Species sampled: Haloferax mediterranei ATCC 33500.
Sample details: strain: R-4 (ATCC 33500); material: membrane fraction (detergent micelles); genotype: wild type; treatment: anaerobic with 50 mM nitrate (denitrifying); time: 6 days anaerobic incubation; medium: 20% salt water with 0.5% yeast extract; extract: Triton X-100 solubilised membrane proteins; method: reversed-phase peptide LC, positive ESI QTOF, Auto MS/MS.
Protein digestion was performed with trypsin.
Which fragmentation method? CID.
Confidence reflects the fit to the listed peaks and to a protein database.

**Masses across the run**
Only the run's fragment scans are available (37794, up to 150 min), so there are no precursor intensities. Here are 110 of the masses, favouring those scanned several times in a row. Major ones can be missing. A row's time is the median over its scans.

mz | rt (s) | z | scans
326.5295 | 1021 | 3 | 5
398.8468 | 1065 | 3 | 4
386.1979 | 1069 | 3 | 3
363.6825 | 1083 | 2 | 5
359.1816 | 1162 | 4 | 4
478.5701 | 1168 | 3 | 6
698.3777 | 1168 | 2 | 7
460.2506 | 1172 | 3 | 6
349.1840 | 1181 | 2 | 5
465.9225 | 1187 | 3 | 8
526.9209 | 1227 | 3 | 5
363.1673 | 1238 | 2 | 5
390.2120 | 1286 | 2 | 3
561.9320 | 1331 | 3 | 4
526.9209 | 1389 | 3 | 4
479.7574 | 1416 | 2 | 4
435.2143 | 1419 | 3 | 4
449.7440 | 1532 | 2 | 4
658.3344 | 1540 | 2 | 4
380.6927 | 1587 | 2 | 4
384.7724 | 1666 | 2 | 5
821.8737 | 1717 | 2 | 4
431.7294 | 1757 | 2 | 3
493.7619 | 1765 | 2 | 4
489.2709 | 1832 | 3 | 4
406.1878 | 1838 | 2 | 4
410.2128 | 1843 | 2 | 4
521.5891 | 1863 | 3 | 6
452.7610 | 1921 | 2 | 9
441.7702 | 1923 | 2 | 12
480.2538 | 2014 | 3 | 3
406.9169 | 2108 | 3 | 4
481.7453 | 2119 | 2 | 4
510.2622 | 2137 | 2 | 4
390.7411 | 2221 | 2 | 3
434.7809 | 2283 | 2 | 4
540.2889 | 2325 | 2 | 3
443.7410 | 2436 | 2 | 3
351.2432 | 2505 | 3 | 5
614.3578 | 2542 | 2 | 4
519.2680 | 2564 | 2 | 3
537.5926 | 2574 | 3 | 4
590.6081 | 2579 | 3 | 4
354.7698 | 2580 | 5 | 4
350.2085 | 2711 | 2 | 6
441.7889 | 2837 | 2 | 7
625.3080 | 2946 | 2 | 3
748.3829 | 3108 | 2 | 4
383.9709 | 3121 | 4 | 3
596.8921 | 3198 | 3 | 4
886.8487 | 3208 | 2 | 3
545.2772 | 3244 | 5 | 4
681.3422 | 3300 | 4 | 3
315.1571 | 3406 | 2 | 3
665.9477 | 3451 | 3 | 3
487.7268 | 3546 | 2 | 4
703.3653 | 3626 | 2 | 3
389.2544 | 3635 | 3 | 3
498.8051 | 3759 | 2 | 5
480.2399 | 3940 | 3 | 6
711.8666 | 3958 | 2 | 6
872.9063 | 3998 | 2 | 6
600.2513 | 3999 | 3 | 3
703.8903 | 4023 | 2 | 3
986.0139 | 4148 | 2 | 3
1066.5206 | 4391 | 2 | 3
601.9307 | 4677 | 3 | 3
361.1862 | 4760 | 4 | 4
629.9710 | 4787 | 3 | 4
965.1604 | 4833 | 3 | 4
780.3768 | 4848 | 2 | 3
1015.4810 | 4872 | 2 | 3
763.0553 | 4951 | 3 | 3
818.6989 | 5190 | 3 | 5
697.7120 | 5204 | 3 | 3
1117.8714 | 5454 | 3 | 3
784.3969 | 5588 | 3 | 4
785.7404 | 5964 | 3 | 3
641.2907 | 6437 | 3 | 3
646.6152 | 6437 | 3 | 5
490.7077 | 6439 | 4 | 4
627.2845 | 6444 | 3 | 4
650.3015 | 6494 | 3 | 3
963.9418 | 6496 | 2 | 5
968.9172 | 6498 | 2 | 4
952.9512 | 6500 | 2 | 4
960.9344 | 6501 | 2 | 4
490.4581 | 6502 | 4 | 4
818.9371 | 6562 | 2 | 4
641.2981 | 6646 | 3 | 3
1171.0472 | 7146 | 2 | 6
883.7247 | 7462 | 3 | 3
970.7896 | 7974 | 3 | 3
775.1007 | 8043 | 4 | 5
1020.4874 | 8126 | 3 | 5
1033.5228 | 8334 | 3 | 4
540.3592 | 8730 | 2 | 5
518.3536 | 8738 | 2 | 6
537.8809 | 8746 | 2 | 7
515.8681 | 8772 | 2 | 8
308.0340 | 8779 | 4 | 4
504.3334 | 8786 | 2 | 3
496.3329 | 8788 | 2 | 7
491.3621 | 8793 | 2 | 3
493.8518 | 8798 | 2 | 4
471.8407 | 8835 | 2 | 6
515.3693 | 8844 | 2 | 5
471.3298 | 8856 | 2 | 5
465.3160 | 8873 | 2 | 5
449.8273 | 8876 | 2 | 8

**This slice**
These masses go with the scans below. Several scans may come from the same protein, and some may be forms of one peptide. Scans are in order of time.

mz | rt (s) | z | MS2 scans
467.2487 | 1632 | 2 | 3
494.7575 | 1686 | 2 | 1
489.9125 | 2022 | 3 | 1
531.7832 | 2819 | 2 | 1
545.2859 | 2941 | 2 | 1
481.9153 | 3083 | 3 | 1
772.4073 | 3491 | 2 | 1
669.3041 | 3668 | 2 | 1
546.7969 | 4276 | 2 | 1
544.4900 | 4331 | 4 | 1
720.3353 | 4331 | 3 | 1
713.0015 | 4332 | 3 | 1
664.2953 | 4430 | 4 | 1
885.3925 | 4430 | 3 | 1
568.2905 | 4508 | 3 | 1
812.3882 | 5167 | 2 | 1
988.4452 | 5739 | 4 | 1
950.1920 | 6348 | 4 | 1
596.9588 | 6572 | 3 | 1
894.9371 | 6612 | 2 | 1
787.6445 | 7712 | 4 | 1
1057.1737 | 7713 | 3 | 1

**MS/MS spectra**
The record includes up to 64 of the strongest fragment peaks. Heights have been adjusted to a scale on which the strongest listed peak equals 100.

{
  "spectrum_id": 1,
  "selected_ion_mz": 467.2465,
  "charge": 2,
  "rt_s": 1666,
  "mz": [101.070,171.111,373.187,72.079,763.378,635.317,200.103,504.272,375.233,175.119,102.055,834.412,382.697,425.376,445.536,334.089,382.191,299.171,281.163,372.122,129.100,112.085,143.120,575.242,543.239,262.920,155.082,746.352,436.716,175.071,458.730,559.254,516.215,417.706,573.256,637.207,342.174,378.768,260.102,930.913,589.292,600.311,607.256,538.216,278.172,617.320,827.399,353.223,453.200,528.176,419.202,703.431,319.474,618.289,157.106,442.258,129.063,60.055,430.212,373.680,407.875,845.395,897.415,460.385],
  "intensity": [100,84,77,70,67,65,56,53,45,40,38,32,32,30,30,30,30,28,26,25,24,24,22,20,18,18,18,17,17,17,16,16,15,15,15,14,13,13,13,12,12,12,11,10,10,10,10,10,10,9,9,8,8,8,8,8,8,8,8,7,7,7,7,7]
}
Assignments: y1 (175.119), y3 (375.233), y4 (504.272), y5 (635.317), y6 (763.378), y6^2 (382.191), y7 (834.412), y7^2 (417.706), b2 (171.111), b3 (299.171), b4 (430.212), b5 (559.254), y5-NH3 (618.289), y6-NH3 (746.352), y6-H2O^2 (373.187), y6-NH3^2 (373.680), b3-H2O (281.163), a2 (143.120), precursor-NH3^2 (458.730), int. AQ (200.103), imm. V (72.079), imm. Q (101.070), imm. E (102.055)
Possible sequences: {"VAQMESLR": "99%"}

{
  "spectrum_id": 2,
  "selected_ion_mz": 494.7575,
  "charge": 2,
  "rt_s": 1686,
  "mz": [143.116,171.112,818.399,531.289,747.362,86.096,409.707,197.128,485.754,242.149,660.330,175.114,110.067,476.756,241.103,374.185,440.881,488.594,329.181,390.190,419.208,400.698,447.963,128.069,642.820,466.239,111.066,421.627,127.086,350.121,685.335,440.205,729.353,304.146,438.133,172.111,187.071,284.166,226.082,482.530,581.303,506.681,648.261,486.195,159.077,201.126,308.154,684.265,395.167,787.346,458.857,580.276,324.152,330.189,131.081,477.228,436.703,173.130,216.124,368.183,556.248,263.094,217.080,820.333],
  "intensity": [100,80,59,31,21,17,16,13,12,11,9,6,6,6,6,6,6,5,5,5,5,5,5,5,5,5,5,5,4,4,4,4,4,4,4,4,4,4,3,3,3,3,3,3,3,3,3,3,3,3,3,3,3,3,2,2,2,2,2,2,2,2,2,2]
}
Assignments: y4 (531.289), y5 (660.330), y6 (747.362), y6^2 (374.185), y7 (818.399), y7^2 (409.707), b2 (171.112), b3 (242.149), b4 (329.181), y6-H2O (729.353), y7-H2O^2 (400.698), a2 (143.116), precursor-H2O^2 (485.754), int. AS-CO (131.081), int. AS (159.077), int. SE (217.080), imm. L/I (86.096)
Possible sequences: {"GLASEENLR": "99%"}

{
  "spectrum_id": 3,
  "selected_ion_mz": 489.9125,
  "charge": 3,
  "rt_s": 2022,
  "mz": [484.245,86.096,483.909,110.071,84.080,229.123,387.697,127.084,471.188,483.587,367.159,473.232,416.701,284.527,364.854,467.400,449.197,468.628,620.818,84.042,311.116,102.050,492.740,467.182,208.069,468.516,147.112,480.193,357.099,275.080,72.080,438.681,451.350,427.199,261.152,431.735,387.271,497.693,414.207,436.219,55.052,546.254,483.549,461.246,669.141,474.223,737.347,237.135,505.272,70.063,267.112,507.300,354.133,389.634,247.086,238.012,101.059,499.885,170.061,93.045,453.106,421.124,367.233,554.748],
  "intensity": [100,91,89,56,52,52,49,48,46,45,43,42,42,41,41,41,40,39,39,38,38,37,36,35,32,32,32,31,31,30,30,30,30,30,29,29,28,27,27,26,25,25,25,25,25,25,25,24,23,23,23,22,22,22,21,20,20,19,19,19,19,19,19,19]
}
Assignments: y1 (147.112), y2 (261.152), y4 (507.300), b2 (229.123), b7^2 (416.701), b9^2 (554.748), precursor-H2O^3 (483.909), precursor-NH3^3 (484.245), imm. V (72.080), imm. K-NH3 (84.080), imm. L/I (86.096), imm. H (110.071)
Possible sequences: {"EVHESIHEFVNK": "95%"}

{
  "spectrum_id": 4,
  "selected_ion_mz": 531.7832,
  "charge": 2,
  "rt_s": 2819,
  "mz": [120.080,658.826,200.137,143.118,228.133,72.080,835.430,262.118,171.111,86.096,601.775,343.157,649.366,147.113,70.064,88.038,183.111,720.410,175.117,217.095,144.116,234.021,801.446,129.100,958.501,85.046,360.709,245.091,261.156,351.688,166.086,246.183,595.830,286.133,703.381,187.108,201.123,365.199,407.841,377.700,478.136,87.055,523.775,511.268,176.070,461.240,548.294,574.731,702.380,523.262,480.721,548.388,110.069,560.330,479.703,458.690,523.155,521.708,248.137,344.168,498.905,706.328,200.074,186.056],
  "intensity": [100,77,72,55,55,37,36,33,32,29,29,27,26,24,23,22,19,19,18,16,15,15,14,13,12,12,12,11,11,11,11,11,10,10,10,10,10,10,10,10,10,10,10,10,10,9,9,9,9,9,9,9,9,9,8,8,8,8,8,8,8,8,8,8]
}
Assignments: y1 (175.117), y5 (649.366), y6 (720.410), y6^2 (360.709), y7 (835.430), b2 (228.133), b3 (343.157), y6-H2O (702.380), y6-NH3 (703.381), a1 (87.055), a2 (200.137), precursor-NH3^2 (523.262), imm. P (70.064), imm. L/I (86.096), imm. D (88.038)
Possible sequences: {"NLDAPYTIR": "50%"}

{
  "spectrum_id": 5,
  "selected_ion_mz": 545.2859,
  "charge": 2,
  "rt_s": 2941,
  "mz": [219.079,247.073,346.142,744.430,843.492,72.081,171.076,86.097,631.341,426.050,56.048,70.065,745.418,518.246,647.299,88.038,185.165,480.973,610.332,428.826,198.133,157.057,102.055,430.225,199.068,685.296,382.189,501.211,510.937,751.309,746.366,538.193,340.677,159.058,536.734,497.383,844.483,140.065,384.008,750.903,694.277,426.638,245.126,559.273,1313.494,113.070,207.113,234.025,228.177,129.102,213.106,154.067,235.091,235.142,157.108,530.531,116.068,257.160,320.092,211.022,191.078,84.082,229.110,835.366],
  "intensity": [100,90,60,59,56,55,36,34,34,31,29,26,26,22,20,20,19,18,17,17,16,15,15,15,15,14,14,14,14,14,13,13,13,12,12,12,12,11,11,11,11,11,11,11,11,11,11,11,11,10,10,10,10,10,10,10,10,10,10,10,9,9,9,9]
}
Assignments: y5 (631.341), y6 (744.430), y7 (843.492), b2 (247.073), b3 (346.142), y1-H2O (129.102), a1 (88.038), a2 (219.079), imm. V (72.081), imm. L/I (86.097), imm. E (102.055)
Possible sequences: {"DMVIEQLNK": "90%"}

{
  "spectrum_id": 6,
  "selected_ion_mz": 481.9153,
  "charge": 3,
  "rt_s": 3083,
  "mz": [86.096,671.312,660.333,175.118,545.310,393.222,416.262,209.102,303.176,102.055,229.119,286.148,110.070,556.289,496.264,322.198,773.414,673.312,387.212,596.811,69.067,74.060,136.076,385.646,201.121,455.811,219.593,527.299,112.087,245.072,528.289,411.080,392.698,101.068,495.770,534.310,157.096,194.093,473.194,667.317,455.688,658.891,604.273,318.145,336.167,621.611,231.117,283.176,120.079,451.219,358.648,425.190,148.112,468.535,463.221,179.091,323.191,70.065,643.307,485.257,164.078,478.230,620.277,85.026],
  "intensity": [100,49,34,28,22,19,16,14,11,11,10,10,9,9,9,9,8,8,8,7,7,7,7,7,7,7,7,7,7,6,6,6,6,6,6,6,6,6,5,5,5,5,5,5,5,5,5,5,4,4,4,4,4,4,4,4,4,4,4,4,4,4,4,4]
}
Assignments: y1 (175.118), y2 (303.176), y3 (416.262), y4 (545.310), y5 (660.333), y6 (773.414), y6^2 (387.212), b2 (209.102), b4 (393.222), b5 (556.289), b6 (671.312), b6^2 (336.167), b7^2 (392.698), y2-NH3 (286.148), y4-H2O (527.299), y5-NH3 (643.307), a5 (528.289), int. DI-CO (201.121), int. DI (229.119), int. LAYD (463.221), imm. L/I (86.096), imm. E (102.055), imm. H (110.070), imm. R-NH3 (112.087), imm. Y (136.076)
Possible sequences: {"HALAYDIDEIQR": "99%"}

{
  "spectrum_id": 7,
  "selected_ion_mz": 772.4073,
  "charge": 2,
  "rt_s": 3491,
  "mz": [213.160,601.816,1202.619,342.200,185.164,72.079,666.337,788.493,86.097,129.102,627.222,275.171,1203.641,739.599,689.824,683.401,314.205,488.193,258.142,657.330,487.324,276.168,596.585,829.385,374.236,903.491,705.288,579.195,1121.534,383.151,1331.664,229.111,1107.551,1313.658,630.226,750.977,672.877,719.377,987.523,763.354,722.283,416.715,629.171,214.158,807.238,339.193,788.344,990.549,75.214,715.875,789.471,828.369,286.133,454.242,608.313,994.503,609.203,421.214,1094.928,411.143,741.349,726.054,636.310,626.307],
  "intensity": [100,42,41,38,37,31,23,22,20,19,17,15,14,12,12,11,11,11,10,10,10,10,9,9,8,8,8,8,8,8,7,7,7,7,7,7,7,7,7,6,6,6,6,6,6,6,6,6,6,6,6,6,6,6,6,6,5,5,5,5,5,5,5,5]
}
Assignments: y2 (275.171), y3 (374.236), y4 (487.324), y7 (788.493), y9 (990.549), y11 (1202.619), y11^2 (601.816), y12 (1331.664), y12^2 (666.337), y13^2 (715.875), b2 (213.160), b3 (342.200), y1-H2O (129.102), y2-NH3 (258.142), y12-H2O (1313.658), y12-H2O^2 (657.330), a2 (185.164), a3 (314.205), imm. V (72.079), imm. L/I (86.097)
Possible sequences: {"IVEPDSDTISLVQK": "90%"}

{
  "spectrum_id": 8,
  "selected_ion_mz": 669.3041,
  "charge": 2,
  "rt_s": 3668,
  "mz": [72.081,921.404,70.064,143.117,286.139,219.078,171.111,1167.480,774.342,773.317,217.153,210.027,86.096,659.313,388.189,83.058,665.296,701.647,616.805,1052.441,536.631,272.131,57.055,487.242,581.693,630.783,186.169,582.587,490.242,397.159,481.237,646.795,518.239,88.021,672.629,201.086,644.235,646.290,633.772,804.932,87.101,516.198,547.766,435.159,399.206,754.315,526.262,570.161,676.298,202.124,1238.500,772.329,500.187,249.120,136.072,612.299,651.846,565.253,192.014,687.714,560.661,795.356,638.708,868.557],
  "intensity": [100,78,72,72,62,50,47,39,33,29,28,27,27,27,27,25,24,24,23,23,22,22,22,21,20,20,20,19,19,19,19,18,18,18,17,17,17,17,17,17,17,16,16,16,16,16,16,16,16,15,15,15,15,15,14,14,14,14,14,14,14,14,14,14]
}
Assignments: y5 (659.313), y6 (774.342), y7 (921.404), y8 (1052.441), y9 (1167.480), y10 (1238.500), b2 (171.111), b3 (286.139), a2 (143.117), imm. V (72.081)
Possible sequences: {"VADMFDYYGTR": "90%"}

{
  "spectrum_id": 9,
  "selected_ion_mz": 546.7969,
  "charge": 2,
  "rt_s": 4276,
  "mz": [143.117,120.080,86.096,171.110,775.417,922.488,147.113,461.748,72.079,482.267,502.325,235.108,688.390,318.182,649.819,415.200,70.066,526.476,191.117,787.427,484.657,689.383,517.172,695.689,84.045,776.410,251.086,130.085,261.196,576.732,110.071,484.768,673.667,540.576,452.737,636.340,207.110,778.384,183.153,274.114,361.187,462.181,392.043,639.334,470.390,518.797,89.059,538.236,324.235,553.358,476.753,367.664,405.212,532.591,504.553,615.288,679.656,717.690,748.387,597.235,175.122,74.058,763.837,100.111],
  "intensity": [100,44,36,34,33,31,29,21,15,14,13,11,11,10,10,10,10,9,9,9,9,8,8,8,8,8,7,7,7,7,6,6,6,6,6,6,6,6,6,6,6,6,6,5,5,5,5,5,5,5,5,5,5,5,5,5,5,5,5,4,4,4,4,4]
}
Assignments: y1 (147.113), y4 (502.325), y6 (688.390), y7 (775.417), y8 (922.488), y8^2 (461.748), b2 (171.110), b3 (318.182), b4 (405.212), y1-NH3 (130.085), y8-H2O^2 (452.737), a2 (143.117), int. FS (235.108), imm. E-H2O (84.045), imm. L/I (86.096), imm. F (120.080)
Possible sequences: {"GIFSGEELLK": "90%"}

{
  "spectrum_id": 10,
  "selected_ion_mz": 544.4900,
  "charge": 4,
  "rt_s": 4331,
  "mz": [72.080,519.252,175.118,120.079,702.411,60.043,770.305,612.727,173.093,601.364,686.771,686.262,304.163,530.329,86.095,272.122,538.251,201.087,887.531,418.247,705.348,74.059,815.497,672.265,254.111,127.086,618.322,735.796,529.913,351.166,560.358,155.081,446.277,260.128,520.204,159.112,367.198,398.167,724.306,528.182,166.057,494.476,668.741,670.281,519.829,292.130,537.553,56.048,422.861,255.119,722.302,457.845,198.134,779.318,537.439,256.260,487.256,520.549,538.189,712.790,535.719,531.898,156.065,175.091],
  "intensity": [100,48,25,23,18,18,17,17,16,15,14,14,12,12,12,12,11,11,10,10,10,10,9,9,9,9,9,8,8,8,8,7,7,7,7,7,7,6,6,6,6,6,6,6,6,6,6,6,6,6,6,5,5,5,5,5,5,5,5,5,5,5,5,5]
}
Assignments: y1 (175.118), y2 (304.163), y4 (519.252), y4^2 (260.128), y5 (618.322), y6 (705.348), b11^2 (612.727), b12^2 (686.262), b13^2 (735.796), b14^2 (779.318), b14-H2O^2 (770.305), imm. V (72.080), imm. T (74.059), imm. L/I (86.095), imm. F (120.079)
Possible sequences: {"SLHDEFGDDVAFVSVTNER + a calcium ion in place of two protons (+37.947 Da) (site open)": "40%"}

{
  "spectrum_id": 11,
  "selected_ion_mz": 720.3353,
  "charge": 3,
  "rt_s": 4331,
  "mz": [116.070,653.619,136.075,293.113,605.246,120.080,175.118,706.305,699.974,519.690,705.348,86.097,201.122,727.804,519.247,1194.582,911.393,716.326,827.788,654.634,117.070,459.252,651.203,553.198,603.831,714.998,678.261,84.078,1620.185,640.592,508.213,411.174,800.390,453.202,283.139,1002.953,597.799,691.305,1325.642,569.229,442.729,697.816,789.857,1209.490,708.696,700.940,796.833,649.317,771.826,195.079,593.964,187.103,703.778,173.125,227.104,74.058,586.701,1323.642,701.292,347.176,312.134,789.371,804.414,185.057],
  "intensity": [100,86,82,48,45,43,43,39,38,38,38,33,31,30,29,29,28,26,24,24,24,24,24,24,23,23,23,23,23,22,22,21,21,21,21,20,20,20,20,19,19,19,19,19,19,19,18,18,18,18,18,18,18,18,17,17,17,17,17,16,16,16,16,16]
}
Assignments: y1 (175.118), y4 (519.247), y6 (705.348), y7 (804.414), y14^2 (789.371), y16^2 (911.393), y17^3 (653.619), b2 (201.122), b4 (453.202), b4^2 (227.104), b9^2 (519.690), b10^2 (569.229), b13^2 (727.804), a2 (173.125), imm. T (74.058), imm. L/I (86.097), imm. F (120.080)
Possible sequences: {"SLHDEFGDDVAFVSVTNER with a sodium ion in place of a proton (+21.982 Da) (unlocalised)": "90%"}

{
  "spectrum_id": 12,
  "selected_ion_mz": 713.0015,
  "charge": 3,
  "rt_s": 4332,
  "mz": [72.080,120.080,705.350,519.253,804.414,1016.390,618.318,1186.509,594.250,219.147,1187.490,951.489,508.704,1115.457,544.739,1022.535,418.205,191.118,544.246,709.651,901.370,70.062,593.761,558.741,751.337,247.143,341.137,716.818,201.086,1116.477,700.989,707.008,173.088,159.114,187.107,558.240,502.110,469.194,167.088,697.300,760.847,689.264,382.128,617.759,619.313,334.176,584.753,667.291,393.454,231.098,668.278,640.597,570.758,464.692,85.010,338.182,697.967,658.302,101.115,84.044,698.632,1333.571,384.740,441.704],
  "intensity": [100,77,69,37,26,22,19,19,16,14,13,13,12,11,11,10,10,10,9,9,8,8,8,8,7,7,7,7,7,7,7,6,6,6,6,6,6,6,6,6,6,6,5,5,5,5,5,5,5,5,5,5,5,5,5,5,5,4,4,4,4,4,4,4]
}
Compared with scan 11, this peptide measures about 22.00 Da lighter. Recurring here: that scan's y4, y6 and y7. Moved by the same mass, divided by the ion's charge: scan 11's b10^2 to 558.240, b13^2 to 716.818.
Assignments: y3 (418.205), y4 (519.253), y5 (618.318), y6 (705.350), y7 (804.414), y8 (951.489), y9 (1022.535), b3 (338.182), b8 (901.370), b9 (1016.390), b9^2 (508.704), b10 (1115.457), b10^2 (558.240), b11 (1186.509), b11^2 (593.761), b12 (1333.571), b12^2 (667.291), b13^2 (716.818), b11-H2O^2 (584.753), b14-H2O^2 (751.337), precursor-H2O^3 (707.008), int. VS-CO (159.114), int. VS (187.107), int. FV-CO (219.147), int. FV (247.143), int. FVS (334.176), imm. V (72.080), imm. E-H2O (84.044), imm. F (120.080), b10^2+i (558.741)
Possible sequences: {"SLHDEFGDDVAFVSVTNER": "99%"}

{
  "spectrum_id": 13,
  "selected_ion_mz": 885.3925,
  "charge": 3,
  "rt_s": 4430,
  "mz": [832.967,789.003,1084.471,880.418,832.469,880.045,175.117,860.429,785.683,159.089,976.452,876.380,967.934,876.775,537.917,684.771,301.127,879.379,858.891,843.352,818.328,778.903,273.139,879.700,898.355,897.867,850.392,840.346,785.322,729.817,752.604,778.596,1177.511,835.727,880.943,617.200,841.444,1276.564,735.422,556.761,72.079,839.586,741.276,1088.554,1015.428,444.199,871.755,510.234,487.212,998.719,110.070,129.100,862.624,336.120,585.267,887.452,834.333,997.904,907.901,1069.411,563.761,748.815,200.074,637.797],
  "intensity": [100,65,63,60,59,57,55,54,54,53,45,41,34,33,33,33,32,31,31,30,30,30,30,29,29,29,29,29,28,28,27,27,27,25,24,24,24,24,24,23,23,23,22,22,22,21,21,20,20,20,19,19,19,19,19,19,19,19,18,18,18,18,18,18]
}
Assignments: y1 (175.117), y7 (860.429), y9^2 (556.761), y10^2 (585.267), y15^2 (850.392), y16^2 (907.901), y17^2 (976.452), y19^2 (1084.471), y20^2 (1177.511), b2 (301.127), b3 (487.212), b6 (840.346), b15^2 (897.867), y17-NH3^2 (967.934), b11-H2O^2 (684.771), a2 (273.139), precursor-H2O^3 (879.379), precursor-NH3^3 (879.700), imm. V (72.079), imm. H (110.070), imm. W (159.089)
Possible sequences: {"NWWSEHDGSWTVGHDPESQLMR": "90%"}

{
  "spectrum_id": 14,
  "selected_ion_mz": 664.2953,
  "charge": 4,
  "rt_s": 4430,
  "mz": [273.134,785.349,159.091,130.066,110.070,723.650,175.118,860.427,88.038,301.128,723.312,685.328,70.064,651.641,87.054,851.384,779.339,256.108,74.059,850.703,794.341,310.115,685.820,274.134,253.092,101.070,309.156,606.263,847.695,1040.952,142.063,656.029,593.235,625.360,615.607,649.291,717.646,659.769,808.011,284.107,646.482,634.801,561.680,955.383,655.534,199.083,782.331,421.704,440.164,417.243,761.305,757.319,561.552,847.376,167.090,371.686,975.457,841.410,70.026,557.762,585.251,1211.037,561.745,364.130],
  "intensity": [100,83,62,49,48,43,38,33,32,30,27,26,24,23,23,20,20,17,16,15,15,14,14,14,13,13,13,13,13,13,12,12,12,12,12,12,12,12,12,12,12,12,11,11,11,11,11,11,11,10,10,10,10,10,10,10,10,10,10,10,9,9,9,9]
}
Same neutral mass as scan 13, at another charge and at about the same time. Recurring here: that scan's b2, y1 and y7.
Assignments: y1 (175.118), y7 (860.427), y8 (975.457), y11^2 (634.801), y12^2 (685.328), y18^2 (1040.952), y19^3 (723.312), y20^3 (785.349), y21^3 (847.376), b2 (301.128), b7 (955.383), y5-NH3^2 (309.156), b2-NH3 (284.107), a1 (87.054), a2 (273.134), int. HD (253.092), int. HDG (310.115), imm. P (70.064), imm. T (74.059), imm. D (88.038), imm. Q (101.070), imm. H (110.070), imm. W (159.091), y19^3+i (723.650)
Possible sequences: {"NWWSEHDGSWTVGHDPESQLMR": "90%"}

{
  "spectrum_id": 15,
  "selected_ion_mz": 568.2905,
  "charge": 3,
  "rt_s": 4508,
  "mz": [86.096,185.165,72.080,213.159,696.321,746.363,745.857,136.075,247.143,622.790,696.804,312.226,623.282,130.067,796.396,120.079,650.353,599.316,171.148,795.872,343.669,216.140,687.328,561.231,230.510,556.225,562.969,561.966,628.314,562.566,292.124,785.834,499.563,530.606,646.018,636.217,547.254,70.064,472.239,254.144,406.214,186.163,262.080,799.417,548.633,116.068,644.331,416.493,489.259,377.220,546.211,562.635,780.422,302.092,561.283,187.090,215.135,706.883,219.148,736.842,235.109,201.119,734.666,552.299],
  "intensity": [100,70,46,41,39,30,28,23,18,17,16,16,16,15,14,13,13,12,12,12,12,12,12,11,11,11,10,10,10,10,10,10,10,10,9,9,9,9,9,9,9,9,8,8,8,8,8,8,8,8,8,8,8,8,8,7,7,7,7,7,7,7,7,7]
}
Assignments: y4 (599.316), y5^2 (343.669), y6 (799.417), y8^2 (472.239), y11^2 (622.790), y12^2 (696.321), y13^2 (745.857), b2 (213.159), b3 (312.226), y12-H2O^2 (687.328), y13-H2O^2 (736.842), a2 (185.165), int. VF-CO (219.148), int. VF (247.143), imm. V (72.080), imm. L/I (86.096), imm. F (120.079), y13^2+i (746.363)
Possible sequences: {"LVVFDADGSISWTHR": "99%"}

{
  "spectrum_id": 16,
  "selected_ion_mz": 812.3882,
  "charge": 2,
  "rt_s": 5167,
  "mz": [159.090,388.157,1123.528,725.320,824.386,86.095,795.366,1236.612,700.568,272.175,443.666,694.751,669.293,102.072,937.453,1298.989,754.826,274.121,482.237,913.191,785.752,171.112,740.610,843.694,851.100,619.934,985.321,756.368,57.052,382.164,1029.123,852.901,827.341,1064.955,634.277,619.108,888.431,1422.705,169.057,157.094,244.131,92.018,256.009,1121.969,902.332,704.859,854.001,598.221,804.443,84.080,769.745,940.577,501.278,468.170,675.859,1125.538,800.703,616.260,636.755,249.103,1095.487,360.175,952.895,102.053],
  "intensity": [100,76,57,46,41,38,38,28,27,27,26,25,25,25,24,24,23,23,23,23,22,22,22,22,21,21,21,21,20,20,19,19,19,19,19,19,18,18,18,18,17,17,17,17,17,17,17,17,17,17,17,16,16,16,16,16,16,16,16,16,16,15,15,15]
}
Assignments: y4 (482.237), y6 (725.320), y7 (824.386), y10 (1123.528), y11 (1236.612), y12 (1422.705), b3 (388.157), b6-H2O (669.293), b10-NH3 (1125.538), imm. L/I (86.095), imm. W (159.090)
Possible sequences: {"NSWIDALVDQGYSR": "90%"}

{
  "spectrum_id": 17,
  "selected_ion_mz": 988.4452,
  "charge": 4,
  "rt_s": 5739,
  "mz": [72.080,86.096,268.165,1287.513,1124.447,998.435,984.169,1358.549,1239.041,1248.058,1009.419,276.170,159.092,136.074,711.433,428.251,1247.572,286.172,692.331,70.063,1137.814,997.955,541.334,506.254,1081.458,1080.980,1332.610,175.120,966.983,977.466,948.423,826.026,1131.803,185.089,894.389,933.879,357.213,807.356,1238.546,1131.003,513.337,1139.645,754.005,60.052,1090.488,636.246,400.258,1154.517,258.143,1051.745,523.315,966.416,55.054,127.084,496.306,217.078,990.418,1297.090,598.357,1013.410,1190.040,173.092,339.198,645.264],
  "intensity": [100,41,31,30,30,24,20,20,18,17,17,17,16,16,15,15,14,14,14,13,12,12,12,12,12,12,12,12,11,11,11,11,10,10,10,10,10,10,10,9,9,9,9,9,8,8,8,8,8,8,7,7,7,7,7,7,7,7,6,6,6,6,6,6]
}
Assignments: none made
Possible sequences: no reliable match

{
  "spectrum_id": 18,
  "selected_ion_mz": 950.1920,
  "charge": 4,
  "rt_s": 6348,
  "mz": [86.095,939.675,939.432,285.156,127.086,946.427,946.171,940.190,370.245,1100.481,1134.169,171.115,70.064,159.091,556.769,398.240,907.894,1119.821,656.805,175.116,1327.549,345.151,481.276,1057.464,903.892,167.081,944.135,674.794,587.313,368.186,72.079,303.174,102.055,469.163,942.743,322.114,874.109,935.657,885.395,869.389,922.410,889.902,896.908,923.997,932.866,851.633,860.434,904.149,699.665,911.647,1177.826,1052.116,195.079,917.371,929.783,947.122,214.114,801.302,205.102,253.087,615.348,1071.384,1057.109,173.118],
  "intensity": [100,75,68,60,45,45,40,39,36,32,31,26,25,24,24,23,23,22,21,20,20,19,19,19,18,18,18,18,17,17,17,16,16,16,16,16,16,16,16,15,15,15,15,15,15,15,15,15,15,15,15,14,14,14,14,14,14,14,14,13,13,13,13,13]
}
Assignments: none made
Possible sequences: none found

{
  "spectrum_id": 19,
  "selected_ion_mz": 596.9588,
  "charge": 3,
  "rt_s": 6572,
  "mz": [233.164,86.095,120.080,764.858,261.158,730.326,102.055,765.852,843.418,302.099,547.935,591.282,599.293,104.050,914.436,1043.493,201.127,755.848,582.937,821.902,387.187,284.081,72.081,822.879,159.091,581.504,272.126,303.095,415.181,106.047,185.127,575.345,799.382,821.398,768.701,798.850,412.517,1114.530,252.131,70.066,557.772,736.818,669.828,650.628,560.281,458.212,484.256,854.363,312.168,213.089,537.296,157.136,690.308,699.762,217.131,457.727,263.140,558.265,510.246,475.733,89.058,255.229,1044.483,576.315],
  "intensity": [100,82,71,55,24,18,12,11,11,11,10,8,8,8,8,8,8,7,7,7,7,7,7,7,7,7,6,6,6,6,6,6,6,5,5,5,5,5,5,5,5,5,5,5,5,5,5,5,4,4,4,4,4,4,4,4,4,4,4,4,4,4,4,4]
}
Assignments: y4 (484.256), y5 (599.293), y6 (730.326), y7 (843.418), y8 (914.436), y8^2 (457.727), y9 (1043.493), y10 (1114.530), y10^2 (557.772), y14^2 (764.858), y15^2 (821.398), y15^3 (547.935), b2 (261.158), y12-H2O^2 (669.828), y14-H2O^2 (755.848), a2 (233.164), precursor-NH3^3 (591.282), int. IA (185.127), int. AEA (272.126), int. GDE (302.099), int. IGDE (415.181), imm. L/I (86.095), imm. E (102.055), imm. M (104.050), imm. F (120.080), y15^2+i (821.902)
Possible sequences: {"FIGDEIAEAIMDATHR": "99%"}

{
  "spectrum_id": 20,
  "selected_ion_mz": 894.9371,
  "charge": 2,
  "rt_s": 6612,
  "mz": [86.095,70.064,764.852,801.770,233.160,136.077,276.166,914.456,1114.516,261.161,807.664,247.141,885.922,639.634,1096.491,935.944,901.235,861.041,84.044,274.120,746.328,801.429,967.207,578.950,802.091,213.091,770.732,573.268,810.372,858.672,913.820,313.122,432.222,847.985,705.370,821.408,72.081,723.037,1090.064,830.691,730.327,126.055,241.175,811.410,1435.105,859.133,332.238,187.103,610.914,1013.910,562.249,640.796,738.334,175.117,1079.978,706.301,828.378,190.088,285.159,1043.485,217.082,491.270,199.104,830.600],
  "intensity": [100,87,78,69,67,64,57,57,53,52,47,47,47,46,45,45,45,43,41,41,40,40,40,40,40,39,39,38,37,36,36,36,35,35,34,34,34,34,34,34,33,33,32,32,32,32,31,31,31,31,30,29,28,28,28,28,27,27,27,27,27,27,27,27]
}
Same neutral mass as scan 19, at another charge. Recurring here: scan 19's b2, y6, y8, y9, y10, y14^2 and y15^2.
Assignments: y1 (175.117), y6 (730.327), y8 (914.456), y9 (1043.485), y10 (1114.516), y14^2 (764.852), y15^2 (821.408), b2 (261.161), b5 (562.249), precursor-H2O^2 (885.922), imm. E-H2O (84.044), imm. L/I (86.095)
Possible sequences: {"FIGDEIAEAIMDATHR": "99%"}

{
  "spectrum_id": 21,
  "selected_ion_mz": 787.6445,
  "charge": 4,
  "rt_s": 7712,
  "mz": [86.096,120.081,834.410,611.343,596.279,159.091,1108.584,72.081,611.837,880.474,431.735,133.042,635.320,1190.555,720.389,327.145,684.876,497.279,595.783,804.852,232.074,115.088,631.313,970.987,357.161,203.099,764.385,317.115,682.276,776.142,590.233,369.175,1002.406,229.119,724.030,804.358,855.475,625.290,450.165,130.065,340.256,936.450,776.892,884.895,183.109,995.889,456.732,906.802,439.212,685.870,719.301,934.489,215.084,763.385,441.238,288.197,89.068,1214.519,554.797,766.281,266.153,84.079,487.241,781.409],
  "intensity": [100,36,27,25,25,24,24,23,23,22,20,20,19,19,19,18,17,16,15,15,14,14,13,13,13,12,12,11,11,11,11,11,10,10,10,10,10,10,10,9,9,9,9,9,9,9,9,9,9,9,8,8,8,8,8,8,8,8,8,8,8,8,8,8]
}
Compared with scan 1, the neutral mass is about 2214.07 Da heavier. Shared peaks include that scan's y5, y6 and y7.
Assignments: y5 (635.320), y6 (763.385), y7 (834.410), y10 (1190.555), y10^2 (595.783), y13^2 (804.358), b8 (781.409), b9 (880.474), b11 (1108.584), imm. V (72.081), imm. L/I (86.096), imm. F (120.081), imm. C(cam) (133.042), imm. W (159.091), y13^2+i (804.852)
Possible sequences: {"VPVEGTPTVLDLFATWC[Carbamidomethyl]APC[Carbamidomethyl]VAQMESLR": "90%"}

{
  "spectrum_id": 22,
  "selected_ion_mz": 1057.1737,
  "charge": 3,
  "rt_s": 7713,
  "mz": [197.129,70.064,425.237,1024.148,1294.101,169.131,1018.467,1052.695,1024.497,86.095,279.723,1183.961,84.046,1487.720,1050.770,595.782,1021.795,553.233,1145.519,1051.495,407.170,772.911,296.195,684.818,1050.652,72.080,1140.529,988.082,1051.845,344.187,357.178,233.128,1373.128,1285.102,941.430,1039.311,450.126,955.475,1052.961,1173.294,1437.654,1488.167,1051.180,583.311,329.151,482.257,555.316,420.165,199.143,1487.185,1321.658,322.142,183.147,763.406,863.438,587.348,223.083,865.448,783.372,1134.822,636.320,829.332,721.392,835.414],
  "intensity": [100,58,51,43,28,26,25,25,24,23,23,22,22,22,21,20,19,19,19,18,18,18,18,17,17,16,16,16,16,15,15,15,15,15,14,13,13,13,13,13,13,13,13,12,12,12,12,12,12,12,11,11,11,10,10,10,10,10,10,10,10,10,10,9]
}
Assignments: y10^2 (595.782), y19^2 (1145.519), y22^2 (1294.101), y24^2 (1373.128), y25^2 (1437.654), y26^2 (1487.185), y27^3 (1024.148), b2 (197.129), b3 (296.195), b4 (425.237), b5 (482.257), y22-H2O^2 (1285.102), a2 (169.131), precursor-NH3^3 (1051.495), int. GTPT (357.178), imm. P (70.064), imm. V (72.080), imm. L/I (86.095)
Possible sequences: {"VPVEGTPTVLDLFATWC[Carbamidomethyl]APC[Carbamidomethyl]VAQMESLR plus a sodium ion in place of a proton (+21.982 Da), site not determined": "35%"}

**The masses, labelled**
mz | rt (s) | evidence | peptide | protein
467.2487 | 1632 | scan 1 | VAQMESLR | trxA
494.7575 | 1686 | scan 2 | GLASEENLR | trxA
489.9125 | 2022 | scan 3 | EVHESIHEFVNK | prkA
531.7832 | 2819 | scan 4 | NLDAPYTIR (only a guess) | prkA, if the peptide is right
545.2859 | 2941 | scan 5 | DMVIEQLNK | prkA
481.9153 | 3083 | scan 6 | HALAYDIDEIQR | prkA
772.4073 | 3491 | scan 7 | IVEPDSDTISLVQK | prkA
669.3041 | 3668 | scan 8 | VADMFDYYGTR | prkA
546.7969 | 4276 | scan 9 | GIFSGEELLK | prkA
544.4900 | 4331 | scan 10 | SLHDEFGDDVAFVSVTNER, carrying a calcium ion in place of two protons (+37.947 Da) at an undetermined site (only a guess) | trxA, if the peptide is right
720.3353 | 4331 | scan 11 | SLHDEFGDDVAFVSVTNER with a sodium ion in place of a proton (+21.982 Da); the site is not settled | trxA
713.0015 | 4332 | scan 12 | SLHDEFGDDVAFVSVTNER | trxA
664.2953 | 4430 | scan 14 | NWWSEHDGSWTVGHDPESQLMR | trxA
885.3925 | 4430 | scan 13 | NWWSEHDGSWTVGHDPESQLMR | trxA
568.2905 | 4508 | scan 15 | LVVFDADGSISWTHR | trxA
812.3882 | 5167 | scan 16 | NSWIDALVDQGYSR | prkA
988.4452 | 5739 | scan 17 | unknown | -
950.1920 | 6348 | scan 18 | unknown | -
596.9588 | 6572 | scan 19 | FIGDEIAEAIMDATHR | prkA
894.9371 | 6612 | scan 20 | FIGDEIAEAIMDATHR | prkA
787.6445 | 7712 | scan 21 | VPVEGTPTVLDLFATWC[Carbamidomethyl]APC[Carbamidomethyl]VAQMESLR | trxA
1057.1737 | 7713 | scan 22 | VPVEGTPTVLDLFATWC[Carbamidomethyl]APC[Carbamidomethyl]VAQMESLR + a sodium ion in place of a proton (+21.982 Da) (site open) (only a guess) | trxA, if the peptide is right

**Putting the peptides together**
- Scans 1, 2, 11, 12, 13, 14, 15 and 21: 6 peptides of Thioredoxin (trxA, I3R404). These scans cover residues 73-119, 131-152 and 162-185 of its 192 residues. Scans 10 and 22 may belong here too.
- Scans 3, 5, 6, 7, 8, 9, 16, 19 and 20: 8 peptides of Serine protein kinase (prkA, I3R8E9). These scans cover residues 50-60, 89-100, 187-195, 299-308, 414-427, 467-482, 535-546 and 656-669 of its 690 residues. Scan 4 may belong here too.